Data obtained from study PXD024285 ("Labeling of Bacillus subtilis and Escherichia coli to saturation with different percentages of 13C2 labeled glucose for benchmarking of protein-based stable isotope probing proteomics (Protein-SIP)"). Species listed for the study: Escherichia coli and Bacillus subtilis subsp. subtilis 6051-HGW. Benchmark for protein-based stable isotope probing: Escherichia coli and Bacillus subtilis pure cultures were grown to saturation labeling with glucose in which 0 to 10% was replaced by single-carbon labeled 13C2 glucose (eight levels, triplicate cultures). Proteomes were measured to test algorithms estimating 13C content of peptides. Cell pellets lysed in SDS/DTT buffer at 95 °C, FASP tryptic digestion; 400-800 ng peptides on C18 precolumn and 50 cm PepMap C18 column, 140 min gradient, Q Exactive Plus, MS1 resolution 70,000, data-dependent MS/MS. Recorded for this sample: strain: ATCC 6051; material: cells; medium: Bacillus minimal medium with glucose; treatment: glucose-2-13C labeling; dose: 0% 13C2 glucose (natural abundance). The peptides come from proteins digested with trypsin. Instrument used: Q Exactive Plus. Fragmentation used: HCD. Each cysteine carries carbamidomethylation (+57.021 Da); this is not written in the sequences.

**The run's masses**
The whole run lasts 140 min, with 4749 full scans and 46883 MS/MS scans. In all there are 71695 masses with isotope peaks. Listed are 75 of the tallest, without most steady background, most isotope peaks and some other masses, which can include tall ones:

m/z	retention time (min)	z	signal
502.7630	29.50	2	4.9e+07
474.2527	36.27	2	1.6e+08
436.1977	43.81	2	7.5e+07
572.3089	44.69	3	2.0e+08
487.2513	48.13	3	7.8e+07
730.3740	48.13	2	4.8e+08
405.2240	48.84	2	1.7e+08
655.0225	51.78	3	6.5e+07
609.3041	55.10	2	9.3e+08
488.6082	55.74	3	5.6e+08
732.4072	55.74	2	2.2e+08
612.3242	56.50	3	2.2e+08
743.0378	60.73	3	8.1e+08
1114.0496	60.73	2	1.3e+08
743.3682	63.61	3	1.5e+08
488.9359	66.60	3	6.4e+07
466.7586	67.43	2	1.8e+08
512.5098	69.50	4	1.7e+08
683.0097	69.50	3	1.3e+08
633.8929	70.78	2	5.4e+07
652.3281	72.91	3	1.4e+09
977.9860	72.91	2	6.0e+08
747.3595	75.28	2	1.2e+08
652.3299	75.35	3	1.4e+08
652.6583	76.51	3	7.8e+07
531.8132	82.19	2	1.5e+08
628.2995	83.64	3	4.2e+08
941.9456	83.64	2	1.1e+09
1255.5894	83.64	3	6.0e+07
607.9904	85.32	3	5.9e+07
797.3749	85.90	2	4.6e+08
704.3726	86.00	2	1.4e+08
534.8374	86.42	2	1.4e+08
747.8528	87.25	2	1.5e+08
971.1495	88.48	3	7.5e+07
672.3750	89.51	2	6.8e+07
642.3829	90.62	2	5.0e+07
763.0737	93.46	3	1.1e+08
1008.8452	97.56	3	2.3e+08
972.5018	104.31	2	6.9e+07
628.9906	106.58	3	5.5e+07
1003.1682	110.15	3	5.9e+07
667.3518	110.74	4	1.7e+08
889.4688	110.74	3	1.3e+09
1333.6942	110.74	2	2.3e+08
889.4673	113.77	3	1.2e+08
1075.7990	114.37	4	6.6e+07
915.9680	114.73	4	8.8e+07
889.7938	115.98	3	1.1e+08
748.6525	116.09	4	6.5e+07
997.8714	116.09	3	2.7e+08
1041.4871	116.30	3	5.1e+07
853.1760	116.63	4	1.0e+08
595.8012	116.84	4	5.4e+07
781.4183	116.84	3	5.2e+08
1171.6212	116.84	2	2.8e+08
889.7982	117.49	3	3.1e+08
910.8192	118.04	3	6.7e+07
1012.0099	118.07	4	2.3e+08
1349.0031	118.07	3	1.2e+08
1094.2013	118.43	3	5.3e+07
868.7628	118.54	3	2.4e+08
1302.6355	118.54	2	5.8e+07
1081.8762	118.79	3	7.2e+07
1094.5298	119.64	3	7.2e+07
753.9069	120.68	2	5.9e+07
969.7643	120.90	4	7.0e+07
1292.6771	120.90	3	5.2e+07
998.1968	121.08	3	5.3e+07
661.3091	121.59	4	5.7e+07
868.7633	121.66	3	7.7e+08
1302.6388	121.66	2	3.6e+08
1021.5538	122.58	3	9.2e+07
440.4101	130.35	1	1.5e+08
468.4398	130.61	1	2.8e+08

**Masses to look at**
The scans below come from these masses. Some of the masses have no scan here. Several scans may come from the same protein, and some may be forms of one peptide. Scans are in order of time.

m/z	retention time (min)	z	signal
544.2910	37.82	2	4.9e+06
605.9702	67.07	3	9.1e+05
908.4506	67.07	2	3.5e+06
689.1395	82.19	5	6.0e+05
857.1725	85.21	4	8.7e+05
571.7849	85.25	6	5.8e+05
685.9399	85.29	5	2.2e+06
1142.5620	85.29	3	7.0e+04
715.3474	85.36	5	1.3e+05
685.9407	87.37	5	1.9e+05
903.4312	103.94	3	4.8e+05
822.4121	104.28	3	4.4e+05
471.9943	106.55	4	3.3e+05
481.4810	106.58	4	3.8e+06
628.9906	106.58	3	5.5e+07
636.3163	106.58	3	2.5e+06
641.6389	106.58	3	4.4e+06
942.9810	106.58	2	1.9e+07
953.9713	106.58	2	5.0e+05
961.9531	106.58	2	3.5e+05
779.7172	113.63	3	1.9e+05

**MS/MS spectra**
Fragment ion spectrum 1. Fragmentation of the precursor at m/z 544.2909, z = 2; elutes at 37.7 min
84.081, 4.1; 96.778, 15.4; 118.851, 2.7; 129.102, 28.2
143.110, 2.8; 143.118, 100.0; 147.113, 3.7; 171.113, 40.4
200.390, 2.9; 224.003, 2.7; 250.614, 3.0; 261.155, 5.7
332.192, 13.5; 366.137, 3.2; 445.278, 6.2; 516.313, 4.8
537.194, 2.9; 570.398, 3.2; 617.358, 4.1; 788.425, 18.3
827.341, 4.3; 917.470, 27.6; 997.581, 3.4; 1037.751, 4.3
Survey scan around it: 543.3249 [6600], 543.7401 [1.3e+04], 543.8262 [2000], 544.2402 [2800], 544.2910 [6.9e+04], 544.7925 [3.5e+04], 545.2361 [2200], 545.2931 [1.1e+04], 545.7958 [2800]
Match: AVEGNTALANK, probability 0.99
Source protein: Superoxide dismutase [Mn] (sodA, P54375)
Fragment assignments: 147.11 y1+ +K, 261.16 y2+ +N, 332.19 y3+ +A, 445.28 y4+ +L, 516.31 y5+ +A, 617.36 y6+ +T, 788.43 y8+ +GN, 917.47 y9+ +E, 171.11 b2+ +AV, 129.10 y1-H2O+, 143.12 a2+, 84.08 K-NH3 immonium

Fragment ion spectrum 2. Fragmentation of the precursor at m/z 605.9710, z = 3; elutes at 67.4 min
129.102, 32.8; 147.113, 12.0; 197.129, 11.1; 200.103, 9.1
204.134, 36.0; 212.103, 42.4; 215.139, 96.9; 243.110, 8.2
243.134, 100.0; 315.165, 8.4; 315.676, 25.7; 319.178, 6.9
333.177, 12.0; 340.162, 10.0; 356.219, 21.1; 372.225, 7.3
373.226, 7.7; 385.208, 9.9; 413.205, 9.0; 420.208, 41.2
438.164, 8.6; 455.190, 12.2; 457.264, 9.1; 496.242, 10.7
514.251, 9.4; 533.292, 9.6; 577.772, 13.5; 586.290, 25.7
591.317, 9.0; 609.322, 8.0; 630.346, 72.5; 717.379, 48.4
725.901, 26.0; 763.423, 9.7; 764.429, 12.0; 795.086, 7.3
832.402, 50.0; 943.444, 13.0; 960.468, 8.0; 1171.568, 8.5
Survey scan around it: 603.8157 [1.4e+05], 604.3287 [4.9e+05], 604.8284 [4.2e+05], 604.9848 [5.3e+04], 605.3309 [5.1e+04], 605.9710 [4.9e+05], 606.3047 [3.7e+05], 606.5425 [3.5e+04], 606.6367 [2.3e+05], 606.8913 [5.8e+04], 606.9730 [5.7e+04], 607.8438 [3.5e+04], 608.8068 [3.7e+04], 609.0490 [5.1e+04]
Match: LEITSTPNQDSPLSEGK, probability 0.99
Source protein: Superoxide dismutase [Mn] (sodA, P54375)
Fragment assignments: 147.11 y1+ +K, 204.13 y2+ +G, 333.18 y3+ +E, 420.21 y4+ +S, 533.29 y5+ +L, 630.35 y6+ +P, 315.68 y6++, 717.38 y7+ +S, 832.40 y8+ +D, 960.47 y9+ +Q, 1171.57 y11+ +PN, 586.29 y11++, 243.13 b2+ +LE, 356.22 b3+ +I, 457.26 b4+ +T, 129.10 y1-H2O+, 315.17 y3-H2O+, 943.44 y9-NH3+, 577.77 y11-NH3++, 215.14 a2+, 212.10 internal-PN, 243.11 internal-NQ, 340.16 internal-PNQ, 385.21 internal-SPLS, 413.21 internal-DSPL, 455.19 internal-PNQD

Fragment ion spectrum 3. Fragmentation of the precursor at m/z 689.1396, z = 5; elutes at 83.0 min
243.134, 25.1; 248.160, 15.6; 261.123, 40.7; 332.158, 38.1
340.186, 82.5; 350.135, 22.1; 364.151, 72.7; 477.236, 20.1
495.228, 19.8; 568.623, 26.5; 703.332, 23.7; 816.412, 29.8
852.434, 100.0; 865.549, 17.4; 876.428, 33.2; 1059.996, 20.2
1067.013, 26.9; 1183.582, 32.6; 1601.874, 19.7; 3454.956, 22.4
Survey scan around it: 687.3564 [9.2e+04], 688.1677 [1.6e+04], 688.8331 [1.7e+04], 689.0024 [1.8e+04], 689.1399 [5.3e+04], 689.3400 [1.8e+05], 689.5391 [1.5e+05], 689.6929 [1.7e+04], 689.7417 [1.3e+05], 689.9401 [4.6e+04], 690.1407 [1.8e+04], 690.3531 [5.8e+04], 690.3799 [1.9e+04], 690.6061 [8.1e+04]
Match: AYELPELPYAYDALEPHIDKETM[Oxidation]TIHHTK, probability 0.90
Source protein: Superoxide dismutase [Mn] (sodA, P54375)
Fragment assignments: 248.16 y2+ +TK, 852.43 y14++, 568.62 y14+++, 1183.58 y20++, 364.15 b3+ +AYE, 477.24 b4+ +L, 703.33 b6+ +PE, 816.41 b7+ +L, 243.13 internal-EL, 261.12 internal-PY, 340.19 internal-ELP, 350.14 internal-AYD, 495.23 internal-PYAY

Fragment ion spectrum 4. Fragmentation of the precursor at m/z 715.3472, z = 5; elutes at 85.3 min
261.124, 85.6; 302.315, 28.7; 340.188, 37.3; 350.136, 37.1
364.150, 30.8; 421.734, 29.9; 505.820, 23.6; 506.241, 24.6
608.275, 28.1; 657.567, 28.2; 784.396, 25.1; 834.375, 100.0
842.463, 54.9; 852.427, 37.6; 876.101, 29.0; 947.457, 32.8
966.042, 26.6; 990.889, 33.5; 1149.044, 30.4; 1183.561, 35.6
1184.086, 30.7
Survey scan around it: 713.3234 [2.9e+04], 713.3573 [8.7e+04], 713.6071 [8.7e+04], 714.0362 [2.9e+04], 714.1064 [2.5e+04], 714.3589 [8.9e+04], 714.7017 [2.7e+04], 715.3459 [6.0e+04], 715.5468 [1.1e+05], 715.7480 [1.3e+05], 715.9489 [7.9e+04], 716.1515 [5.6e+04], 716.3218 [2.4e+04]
Against scan 3, this peptide measures about 131.04 Da heavier. Recurring here: that scan's y14++ and y20++. Moved by the same mass: scan 3's b4+ to 608.28 (b5+ here), b6+ to 834.38 (b7+ here), b7+ to 947.46 (b8+ here).
Match: MAYELPELPYAYDALEPHIDKETM[Oxidation]TIHHTK, probability 0.60
Source protein: Superoxide dismutase [Mn] (sodA, P54375), if the peptide is right
Fragment assignments: 852.43 y14++, 1183.56 y20++, 876.10 y22+++ +PY, 608.28 b5+, 834.38 b7+ +PE, 947.46 b8+ +L, 340.19 internal-ELP, 350.14 internal-AYD, 364.15 internal-AYE

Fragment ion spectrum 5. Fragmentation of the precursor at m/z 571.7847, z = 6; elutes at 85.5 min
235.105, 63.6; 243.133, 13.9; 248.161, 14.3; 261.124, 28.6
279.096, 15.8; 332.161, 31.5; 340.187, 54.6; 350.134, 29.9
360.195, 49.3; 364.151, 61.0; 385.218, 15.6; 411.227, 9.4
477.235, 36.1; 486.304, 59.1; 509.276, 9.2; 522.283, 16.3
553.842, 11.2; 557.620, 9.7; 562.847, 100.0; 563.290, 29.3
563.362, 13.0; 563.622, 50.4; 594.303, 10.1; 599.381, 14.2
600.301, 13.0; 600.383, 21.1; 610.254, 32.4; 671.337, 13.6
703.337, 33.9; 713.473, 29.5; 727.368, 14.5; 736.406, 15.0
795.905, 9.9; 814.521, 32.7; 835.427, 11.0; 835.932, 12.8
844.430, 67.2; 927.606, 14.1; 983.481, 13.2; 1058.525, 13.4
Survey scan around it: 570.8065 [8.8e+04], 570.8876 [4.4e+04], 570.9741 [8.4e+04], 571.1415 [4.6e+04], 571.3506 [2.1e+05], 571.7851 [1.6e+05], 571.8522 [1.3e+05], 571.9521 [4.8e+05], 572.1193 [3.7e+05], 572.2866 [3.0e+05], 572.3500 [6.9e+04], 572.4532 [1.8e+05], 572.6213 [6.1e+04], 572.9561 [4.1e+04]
Against scan 3, the neutral mass is about 16.00 Da lighter. Recurring here: scan 3's b3+, b4+, b6+ and y2+. Moved by the same mass, divided by the ion's charge: scan 3's y14++ to 844.43, y14+++ to 563.29.
Match: AYELPELPYAYDALEPHIDKETMTIHHTK, probability 0.90
Source protein: Superoxide dismutase [Mn] (sodA, P54375)
Fragment assignments: 248.16 y2+ +TK, 385.22 y3+ +H, 522.28 y4+ +H, 736.41 y6+ +TI, 727.37 y12++, 795.91 y13++ +H, 844.43 y14++ +P, 563.29 y14+++, 1058.53 y18++, 235.11 b2+ +AY, 364.15 b3+ +E, 477.24 b4+ +L, 703.34 b6+ +PE, 360.20 y6-NH3++, 835.43 y14-H2O++, 835.93 y14-NH3++, 243.13 internal-EL, 261.12 internal-PY, 279.10 internal-YD, 332.16 internal-PYA, 340.19 internal-ELP, 350.13 internal-AYD, 600.30 internal-PELPY, 610.25 internal-PYAYD, 671.34 internal-PELPYA, 563.62 y14+++ M+1

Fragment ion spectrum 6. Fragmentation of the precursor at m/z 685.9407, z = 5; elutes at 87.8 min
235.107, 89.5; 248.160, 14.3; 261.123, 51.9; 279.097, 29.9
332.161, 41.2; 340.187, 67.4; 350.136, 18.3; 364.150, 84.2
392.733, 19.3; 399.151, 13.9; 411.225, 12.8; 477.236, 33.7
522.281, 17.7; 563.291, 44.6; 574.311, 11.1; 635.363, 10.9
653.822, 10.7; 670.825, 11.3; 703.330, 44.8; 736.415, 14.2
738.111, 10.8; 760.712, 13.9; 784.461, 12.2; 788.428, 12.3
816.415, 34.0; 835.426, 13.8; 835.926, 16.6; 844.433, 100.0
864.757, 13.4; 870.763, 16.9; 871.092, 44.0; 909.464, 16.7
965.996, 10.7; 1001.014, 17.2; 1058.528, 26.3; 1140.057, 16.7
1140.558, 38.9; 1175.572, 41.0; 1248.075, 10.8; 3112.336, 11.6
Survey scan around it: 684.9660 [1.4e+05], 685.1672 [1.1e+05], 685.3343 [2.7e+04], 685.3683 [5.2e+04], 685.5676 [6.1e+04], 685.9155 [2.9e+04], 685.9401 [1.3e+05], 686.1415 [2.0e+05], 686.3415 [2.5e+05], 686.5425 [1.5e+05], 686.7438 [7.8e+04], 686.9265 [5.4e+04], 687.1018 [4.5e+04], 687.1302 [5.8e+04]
Same neutral mass as scan 5, in a different charge state, but 2 min later. Shared peaks include that scan's b4+, b6+, y2+, y4+, y6+, y14++, y14+++ and y18++.
Match: AYELPELPYAYDALEPHIDKETMTIHHTK, probability 0.99
Source protein: Superoxide dismutase [Mn] (sodA, P54375)
Fragment assignments: 248.16 y2+ +TK, 522.28 y4+ +HH, 635.36 y5+ +I, 736.42 y6+ +T, 844.43 y14++, 563.29 y14+++, 1001.01 y17++ +ALE, 1058.53 y18++ +D, 1140.06 y19++ +Y, 1175.57 y20++ +A, 870.76 y22+++ +PY, 235.11 b2+ +AY, 364.15 b3+ +E, 477.24 b4+ +L, 703.33 b6+ +PE, 816.42 b7+ +L, 835.43 y14-H2O++, 835.93 y14-NH3++, 261.12 internal-PY, 279.10 internal-YD, 332.16 internal-PYA, 340.19 internal-ELP, 350.14 internal-AYD, 411.23 internal-ALEP, 871.09 y22+++ M+1, 1140.56 y19++ M+1

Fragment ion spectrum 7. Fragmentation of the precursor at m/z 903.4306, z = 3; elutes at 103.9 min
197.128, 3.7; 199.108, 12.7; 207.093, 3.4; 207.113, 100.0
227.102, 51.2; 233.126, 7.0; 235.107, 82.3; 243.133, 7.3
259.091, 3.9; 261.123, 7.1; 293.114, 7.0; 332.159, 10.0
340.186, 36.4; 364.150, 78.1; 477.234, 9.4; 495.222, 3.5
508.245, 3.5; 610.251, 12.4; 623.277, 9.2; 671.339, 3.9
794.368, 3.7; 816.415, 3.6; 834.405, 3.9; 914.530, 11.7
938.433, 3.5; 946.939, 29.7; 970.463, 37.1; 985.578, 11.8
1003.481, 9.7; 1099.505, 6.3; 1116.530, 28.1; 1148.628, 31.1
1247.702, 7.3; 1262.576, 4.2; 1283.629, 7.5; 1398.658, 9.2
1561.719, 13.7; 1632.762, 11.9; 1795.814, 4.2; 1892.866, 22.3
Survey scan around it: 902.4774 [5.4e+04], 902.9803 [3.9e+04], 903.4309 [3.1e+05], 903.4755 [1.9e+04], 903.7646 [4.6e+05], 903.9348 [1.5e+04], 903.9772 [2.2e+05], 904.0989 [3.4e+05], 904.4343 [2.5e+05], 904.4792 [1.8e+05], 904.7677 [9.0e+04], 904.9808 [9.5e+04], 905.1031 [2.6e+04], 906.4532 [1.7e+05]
Compared with scan 5, the neutral mass is about 717.39 Da lighter. Recurring here: scan 5's b2+, b3+ and b4+.
Match: AYELPELPYAYDALEPHIDKETM, probability 0.99
Source protein: Superoxide dismutase [Mn] (sodA, P54375)
Fragment assignments: 508.25 y4+, 623.28 y5+ +D, 970.46 y8+ +PHI, 1099.51 y9+ +E, 1283.63 y11+ +AL, 1398.66 y12+ +D, 1561.72 y13+ +Y, 1632.76 y14+ +A, 1795.81 y15+ +Y, 1892.87 y16+ +P, 946.94 y16++, 1003.48 y17++ +L, 1116.53 y19++ +PE, 235.11 b2+ +AY, 364.15 b3+ +E, 477.23 b4+ +L, 816.42 b7+ +PEL, 938.43 y16-NH3++, 207.11 a2+, 199.11 internal-PE-CO, 227.10 internal-PE, 233.13 internal-PY-CO, 243.13 internal-EL, 261.12 internal-PY, 293.11 internal-YE, 332.16 internal-PYA, 340.19 internal-ELP, 495.22 internal-PYAY, 610.25 internal-PYAYD, 671.34 internal-PELPYA

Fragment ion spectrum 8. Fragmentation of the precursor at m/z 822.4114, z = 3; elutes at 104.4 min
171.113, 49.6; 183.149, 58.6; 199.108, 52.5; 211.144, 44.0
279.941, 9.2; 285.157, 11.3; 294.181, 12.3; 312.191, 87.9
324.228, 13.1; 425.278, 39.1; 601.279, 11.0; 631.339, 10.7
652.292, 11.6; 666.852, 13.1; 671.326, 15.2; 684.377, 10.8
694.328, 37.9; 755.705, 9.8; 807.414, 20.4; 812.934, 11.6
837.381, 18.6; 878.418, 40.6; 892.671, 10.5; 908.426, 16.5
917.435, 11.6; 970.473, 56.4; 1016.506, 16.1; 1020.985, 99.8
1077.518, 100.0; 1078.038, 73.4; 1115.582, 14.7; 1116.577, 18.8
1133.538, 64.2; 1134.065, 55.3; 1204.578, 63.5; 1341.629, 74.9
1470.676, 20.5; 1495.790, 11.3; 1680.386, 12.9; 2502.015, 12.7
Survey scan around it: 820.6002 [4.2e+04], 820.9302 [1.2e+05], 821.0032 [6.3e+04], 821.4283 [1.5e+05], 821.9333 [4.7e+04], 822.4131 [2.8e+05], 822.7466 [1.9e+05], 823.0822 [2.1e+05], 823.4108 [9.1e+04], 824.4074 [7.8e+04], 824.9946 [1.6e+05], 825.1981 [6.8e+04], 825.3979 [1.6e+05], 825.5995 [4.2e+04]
Match: TPILGLDVWEHAYYLNYQNR, probability 0.99
Source protein: Superoxide dismutase [Mn] (sodA, P54375)
Fragment assignments: 694.33 y5+, 807.41 y6+ +L, 970.47 y7+ +Y, 1133.54 y8+ +Y, 1204.58 y9+ +A, 1341.63 y10+ +H, 671.33 y10++, 1470.68 y11+ +E, 878.42 y13++ +VW, 1020.99 y16++ +GLD, 1077.52 y17++ +L, 1134.07 y18++ +I, 199.11 b2+ +TP, 312.19 b3+ +I, 425.28 b4+ +L, 631.34 b11++, 666.85 b12++ +A, 294.18 b3-H2O+, 1016.51 b17-NH3++, 171.11 a2+, 183.15 internal-PI-CO, 211.14 internal-PI, 324.23 internal-PIL

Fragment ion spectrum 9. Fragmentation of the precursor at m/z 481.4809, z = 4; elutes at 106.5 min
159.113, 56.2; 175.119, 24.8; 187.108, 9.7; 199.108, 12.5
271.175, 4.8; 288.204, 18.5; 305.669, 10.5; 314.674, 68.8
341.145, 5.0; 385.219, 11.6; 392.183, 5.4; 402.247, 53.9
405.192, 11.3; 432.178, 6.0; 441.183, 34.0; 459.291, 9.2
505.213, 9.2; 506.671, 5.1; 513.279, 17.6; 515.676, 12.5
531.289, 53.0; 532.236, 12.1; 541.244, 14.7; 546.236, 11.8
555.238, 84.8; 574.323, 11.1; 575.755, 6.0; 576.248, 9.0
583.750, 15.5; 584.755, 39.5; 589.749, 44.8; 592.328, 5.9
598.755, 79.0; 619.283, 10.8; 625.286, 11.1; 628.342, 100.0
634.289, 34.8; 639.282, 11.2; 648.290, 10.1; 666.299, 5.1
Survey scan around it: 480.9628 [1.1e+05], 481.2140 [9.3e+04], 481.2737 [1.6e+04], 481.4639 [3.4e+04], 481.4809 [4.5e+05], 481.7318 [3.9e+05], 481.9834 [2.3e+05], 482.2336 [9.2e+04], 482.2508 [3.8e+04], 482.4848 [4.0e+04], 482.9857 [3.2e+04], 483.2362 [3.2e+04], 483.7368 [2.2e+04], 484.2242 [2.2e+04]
Match: SVEELVADLDSVPENIR with a calcium ion in place of two protons (+37.947 Da); the site is not settled, probability 0.40
Source protein: Superoxide dismutase [Mn] (sodA, P54375), if the peptide is right
Fragment assignments: 175.12 y1+ +R, 288.20 y2+ +I, 402.25 y3+ +N, 531.29 y4+ +E, 628.34 y5+ +P, 314.67 y5++, 187.11 b2+ +SV, 271.18 y2-NH3+, 385.22 y3-NH3+, 513.28 y4-H2O+, 305.67 y5-H2O++, 589.75 y10-NH3++, 159.11 a2+, 341.15 internal-PEN

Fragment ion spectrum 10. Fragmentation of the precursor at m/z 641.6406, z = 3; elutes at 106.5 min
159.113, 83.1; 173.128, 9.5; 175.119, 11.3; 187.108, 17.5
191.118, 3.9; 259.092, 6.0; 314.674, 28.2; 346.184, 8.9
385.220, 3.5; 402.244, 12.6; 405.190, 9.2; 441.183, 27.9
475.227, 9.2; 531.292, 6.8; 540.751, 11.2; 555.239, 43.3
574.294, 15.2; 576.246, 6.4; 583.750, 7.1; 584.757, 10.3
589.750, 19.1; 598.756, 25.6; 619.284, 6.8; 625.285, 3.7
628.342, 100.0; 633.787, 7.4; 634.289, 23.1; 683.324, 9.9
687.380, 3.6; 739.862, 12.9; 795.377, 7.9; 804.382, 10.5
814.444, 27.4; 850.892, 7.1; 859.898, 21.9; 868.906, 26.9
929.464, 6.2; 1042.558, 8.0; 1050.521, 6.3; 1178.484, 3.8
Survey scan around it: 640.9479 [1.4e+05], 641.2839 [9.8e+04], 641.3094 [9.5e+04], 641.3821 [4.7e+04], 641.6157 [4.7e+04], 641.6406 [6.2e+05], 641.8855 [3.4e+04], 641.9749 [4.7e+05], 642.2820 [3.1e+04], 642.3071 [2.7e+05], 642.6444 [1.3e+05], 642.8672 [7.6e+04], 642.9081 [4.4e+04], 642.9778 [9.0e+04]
Match: SVEELVADLDSVPENIR with a potassium ion in place of a proton (+37.956 Da) (unlocalised), probability 0.90
Source protein: Superoxide dismutase [Mn] (sodA, P54375)
Fragment assignments: 175.12 y1+ +R, 402.24 y3+ +NI, 531.29 y4+ +E, 628.34 y5+ +P, 314.67 y5++, 814.44 y7+ +SV, 929.46 y8+ +D, 1042.56 y9+ +L, 633.79 y11++ +AD[Cation:K], 683.32 y12++ +V, 739.86 y13++ +L, 804.38 y14++ +E, 868.91 y15++ +E, 187.11 b2+ +SV, 385.22 y3-NH3+, 589.75 y10-NH3++, 625.29 y11-NH3++, 795.38 y14-H2O++, 859.90 y15-H2O++, 1178.48 b11-H2O+, 159.11 a2+, 259.09 internal-EE

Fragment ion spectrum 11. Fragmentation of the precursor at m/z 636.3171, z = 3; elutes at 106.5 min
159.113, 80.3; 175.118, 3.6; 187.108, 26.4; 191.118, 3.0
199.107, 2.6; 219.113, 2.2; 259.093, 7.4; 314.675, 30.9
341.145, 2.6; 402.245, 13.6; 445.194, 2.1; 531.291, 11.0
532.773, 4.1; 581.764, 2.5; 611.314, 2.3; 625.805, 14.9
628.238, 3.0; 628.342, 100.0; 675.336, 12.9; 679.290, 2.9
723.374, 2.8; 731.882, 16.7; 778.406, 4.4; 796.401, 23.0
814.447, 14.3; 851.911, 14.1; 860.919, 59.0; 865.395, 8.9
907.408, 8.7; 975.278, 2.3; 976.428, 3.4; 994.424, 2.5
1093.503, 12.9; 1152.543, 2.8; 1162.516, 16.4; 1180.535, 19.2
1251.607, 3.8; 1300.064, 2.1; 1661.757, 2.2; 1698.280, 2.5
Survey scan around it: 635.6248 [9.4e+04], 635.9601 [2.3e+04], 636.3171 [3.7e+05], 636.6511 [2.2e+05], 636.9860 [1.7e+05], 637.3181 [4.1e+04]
Compared with scan 10, this peptide measures about 15.97 Da lighter. The peaks in common include that scan's b2+, y1+, y3+, y4+, y5+, y5++ and y7+. Shifted by that mass, divided by the ion's charge: that scan's y11++ to 625.81, y12++ to 675.34, y13++ to 731.88, y14++ to 796.40, y15++ to 860.92.
Match: SVEELVADLDSVPENIR, carrying a sodium ion in place of a proton (+21.982 Da) at an undetermined site, probability 0.90
Source protein: Superoxide dismutase [Mn] (sodA, P54375)
Fragment assignments: 175.12 y1+ +R, 402.25 y3+ +NI, 531.29 y4+ +E, 628.34 y5+ +P, 314.68 y5++, 814.45 y7+ +SV, 532.77 y9++ +LD[Cation:Na], 625.81 y11++ +AD, 675.34 y12++ +V, 731.88 y13++ +L, 796.40 y14++ +E, 860.92 y15++ +E, 187.11 b2+ +SV, 445.19 b4+ +EE, 1093.50 b10+, 1180.54 b11+ +S, 611.31 y5-NH3+, 723.37 y13-NH3++, 851.91 y15-H2O++, 1162.52 b11-H2O+, 159.11 a2+, 1152.54 a11+, 259.09 internal-EE, 341.15 internal-PEN

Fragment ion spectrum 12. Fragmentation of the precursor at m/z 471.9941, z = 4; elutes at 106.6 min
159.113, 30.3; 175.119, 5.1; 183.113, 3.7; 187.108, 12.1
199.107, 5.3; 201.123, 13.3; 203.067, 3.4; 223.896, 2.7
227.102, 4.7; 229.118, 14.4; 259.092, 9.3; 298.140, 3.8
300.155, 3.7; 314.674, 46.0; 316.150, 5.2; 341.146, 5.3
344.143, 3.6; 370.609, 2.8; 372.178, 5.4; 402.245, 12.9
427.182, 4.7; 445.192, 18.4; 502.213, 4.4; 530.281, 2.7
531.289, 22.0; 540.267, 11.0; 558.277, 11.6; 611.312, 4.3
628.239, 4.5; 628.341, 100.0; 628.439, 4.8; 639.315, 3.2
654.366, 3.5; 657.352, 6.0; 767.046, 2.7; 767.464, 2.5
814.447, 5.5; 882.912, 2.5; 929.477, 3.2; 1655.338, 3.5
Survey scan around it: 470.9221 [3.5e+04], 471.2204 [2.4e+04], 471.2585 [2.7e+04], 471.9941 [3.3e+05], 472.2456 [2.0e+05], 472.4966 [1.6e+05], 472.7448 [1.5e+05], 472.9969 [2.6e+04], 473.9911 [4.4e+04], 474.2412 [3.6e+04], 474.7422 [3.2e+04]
Relative to scan 11, this peptide measures about 21.98 Da lighter. Recurring here: that scan's b2+, b4+, y1+, y3+, y4+, y5+, y5++ and y7+.
Match: SVEELVADLDSVPENIR, probability 0.99
Source protein: Superoxide dismutase [Mn] (sodA, P54375)
Fragment assignments: 175.12 y1+ +R, 402.25 y3+ +NI, 531.29 y4+ +E, 628.34 y5+ +P, 314.67 y5++, 814.45 y7+ +SV, 929.48 y8+ +D, 187.11 b2+ +SV, 316.15 b3+ +E, 445.19 b4+ +E, 558.28 b5+ +L, 657.35 b6+ +V, 611.31 y5-NH3+, 298.14 b3-H2O+, 427.18 b4-H2O+, 540.27 b5-H2O+, 159.11 a2+, 530.28 a5+, 199.11 internal-PE-CO, 201.12 internal-VE-CO, 203.07 internal-DS, 227.10 internal-PE, 229.12 internal-VE, 259.09 internal-EE, 300.16 internal-ADL, 341.15 internal-PEN, 344.14 internal-DLD, 372.18 internal-EEL

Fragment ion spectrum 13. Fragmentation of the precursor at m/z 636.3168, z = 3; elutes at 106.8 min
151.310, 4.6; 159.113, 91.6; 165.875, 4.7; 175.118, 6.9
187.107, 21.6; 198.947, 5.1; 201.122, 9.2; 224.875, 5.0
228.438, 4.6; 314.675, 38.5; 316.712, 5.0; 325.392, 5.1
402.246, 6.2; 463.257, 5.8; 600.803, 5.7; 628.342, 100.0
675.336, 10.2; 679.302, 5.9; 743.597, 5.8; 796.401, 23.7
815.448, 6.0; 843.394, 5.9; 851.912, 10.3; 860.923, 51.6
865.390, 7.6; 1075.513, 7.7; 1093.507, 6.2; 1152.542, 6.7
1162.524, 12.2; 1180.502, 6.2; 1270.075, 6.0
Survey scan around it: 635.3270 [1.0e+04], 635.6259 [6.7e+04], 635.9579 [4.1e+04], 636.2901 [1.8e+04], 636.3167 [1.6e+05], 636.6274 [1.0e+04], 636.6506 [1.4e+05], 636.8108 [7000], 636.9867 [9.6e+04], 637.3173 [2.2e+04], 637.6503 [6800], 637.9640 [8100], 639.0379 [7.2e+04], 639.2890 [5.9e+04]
The same precursor as scan 11 and at about the same time. A modification may sit on another residue here, which would move the fragments between the two sites. Recurring here: scan 11's b10+, y1+, y3+, y5+, y5++, y12++, y14++ and y15++.
Match: SVEELVADLDSVPENIR plus a sodium ion in place of a proton (+21.982 Da), site not determined, probability 0.90
Source protein: Superoxide dismutase [Mn] (sodA, P54375)
Fragment assignments: 175.12 y1+ +R, 402.25 y3+ +NI, 628.34 y5+ +PE, 314.68 y5++, 675.34 y12++, 796.40 y14++ +EL, 860.92 y15++ +E, 187.11 b2+ +SV, 865.39 b8+, 1093.51 b10+ +LD, 851.91 y15-H2O++, 1162.52 b11-H2O+, 159.11 a2+

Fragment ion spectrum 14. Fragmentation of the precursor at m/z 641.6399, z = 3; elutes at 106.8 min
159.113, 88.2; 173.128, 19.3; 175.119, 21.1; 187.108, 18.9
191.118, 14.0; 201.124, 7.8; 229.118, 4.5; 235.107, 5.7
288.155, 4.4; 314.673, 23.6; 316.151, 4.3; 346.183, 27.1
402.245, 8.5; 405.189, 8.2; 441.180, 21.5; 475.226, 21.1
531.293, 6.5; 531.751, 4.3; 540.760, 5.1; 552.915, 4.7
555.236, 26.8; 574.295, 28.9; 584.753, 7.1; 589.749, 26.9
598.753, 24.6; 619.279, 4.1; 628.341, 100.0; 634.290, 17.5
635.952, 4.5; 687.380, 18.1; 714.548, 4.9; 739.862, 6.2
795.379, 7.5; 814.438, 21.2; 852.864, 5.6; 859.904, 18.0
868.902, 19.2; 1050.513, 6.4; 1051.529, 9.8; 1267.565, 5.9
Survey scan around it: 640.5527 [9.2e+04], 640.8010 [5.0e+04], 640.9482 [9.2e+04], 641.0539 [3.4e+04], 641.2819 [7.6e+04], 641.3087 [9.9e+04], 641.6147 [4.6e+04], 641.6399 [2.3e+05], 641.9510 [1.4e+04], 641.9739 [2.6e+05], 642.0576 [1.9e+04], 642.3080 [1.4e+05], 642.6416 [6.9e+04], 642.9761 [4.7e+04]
Against scan 12, this peptide measures about 37.95 Da heavier. Shared peaks include that scan's b2+, b3+, y1+, y3+, y4+, y5+, y5++ and y7+.
Match: SVEELVADLDSVPENIR with a calcium ion in place of two protons (+37.947 Da); the site is not settled, probability 0.90
Source protein: Superoxide dismutase [Mn] (sodA, P54375)
Fragment assignments: 175.12 y1+ +R, 402.25 y3+ +NI, 531.29 y4+ +E, 628.34 y5+ +P, 314.67 y5++, 814.44 y7+ +SV, 540.76 y9++ +LD[Cation:Ca], 739.86 y13++, 868.90 y15++ +EE, 187.11 b2+ +SV, 316.15 b3+ +E, 531.75 y9-H2O++, 589.75 y10-NH3++, 795.38 y14-H2O++, 859.90 y15-H2O++, 159.11 a2+, 288.16 a3+, 201.12 internal-VE-CO, 229.12 internal-VE

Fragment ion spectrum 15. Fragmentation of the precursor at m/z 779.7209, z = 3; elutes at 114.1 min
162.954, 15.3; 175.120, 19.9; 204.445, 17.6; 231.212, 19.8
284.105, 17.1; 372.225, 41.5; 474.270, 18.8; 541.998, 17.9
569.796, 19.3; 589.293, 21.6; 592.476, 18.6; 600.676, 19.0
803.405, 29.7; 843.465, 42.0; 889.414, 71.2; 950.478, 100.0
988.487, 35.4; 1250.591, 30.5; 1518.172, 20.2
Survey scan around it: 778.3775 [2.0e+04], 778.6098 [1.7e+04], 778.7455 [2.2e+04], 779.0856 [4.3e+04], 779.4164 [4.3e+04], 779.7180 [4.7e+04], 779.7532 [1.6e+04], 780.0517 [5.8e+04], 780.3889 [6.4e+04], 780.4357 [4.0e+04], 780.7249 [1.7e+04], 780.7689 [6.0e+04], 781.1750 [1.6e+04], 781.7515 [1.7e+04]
Match: RPDYISAFWNVVNWDEVAR, probability 0.90
Source protein: Superoxide dismutase [Mn] (sodA, P54375)
Fragment assignments: 175.12 y1+ +R, 474.27 y4+ +EVA, 589.29 y5+ +D, 889.41 y7+ +NW, 988.49 y8+ +V, 803.41 b7+, 950.48 b8+ +F, 1250.59 b10+ +WN

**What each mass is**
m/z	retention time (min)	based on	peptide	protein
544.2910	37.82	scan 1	AVEGNTALANK	sodA
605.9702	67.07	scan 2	LEITSTPNQDSPLSEGK	sodA
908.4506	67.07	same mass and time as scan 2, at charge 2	LEITSTPNQDSPLSEGK	sodA
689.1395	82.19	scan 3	AYELPELPYAYDALEPHIDKETM[Oxidation]TIHHTK	sodA
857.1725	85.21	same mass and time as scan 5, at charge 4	AYELPELPYAYDALEPHIDKETMTIHHTK	sodA
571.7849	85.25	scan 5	AYELPELPYAYDALEPHIDKETMTIHHTK	sodA
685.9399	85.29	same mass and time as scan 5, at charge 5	AYELPELPYAYDALEPHIDKETMTIHHTK	sodA
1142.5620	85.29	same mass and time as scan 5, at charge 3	AYELPELPYAYDALEPHIDKETMTIHHTK	sodA
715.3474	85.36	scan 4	MAYELPELPYAYDALEPHIDKETM[Oxidation]TIHHTK (uncertain)	sodA, if the peptide is right
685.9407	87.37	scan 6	AYELPELPYAYDALEPHIDKETMTIHHTK	sodA
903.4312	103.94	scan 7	AYELPELPYAYDALEPHIDKETM	sodA
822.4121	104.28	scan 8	TPILGLDVWEHAYYLNYQNR	sodA
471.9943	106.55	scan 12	SVEELVADLDSVPENIR	sodA
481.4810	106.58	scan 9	SVEELVADLDSVPENIR plus a calcium ion in place of two protons (+37.947 Da), site not determined (only a guess)	sodA, if the peptide is right
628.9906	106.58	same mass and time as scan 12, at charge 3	SVEELVADLDSVPENIR	sodA
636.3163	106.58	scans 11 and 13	SVEELVADLDSVPENIR with a sodium ion in place of a proton (+21.982 Da) (unlocalised)	sodA
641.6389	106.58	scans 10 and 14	SVEELVADLDSVPENIR with a potassium ion in place of a proton (+37.956 Da) (unlocalised)	sodA
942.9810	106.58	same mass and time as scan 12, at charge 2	SVEELVADLDSVPENIR	sodA
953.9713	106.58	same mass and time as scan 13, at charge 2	SVEELVADLDSVPENIR and a sodium ion in place of a proton (+21.982 Da), position not fixed by the fragments	sodA
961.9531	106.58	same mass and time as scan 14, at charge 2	SVEELVADLDSVPENIR and a calcium ion in place of two protons (+37.947 Da), position not fixed by the fragments	sodA
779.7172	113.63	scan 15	RPDYISAFWNVVNWDEVAR	sodA

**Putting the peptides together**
- Scans 1, 2, 3, 5, 6, 7, 8, 10, 11, 12, 13, 14 and 15: 7 peptides of Superoxide dismutase [Mn] (sodA, P54375). These scans cover residues 2-30, 42-69 and 141-196 of its 202 residues. Scans 4 and 9 may belong here too.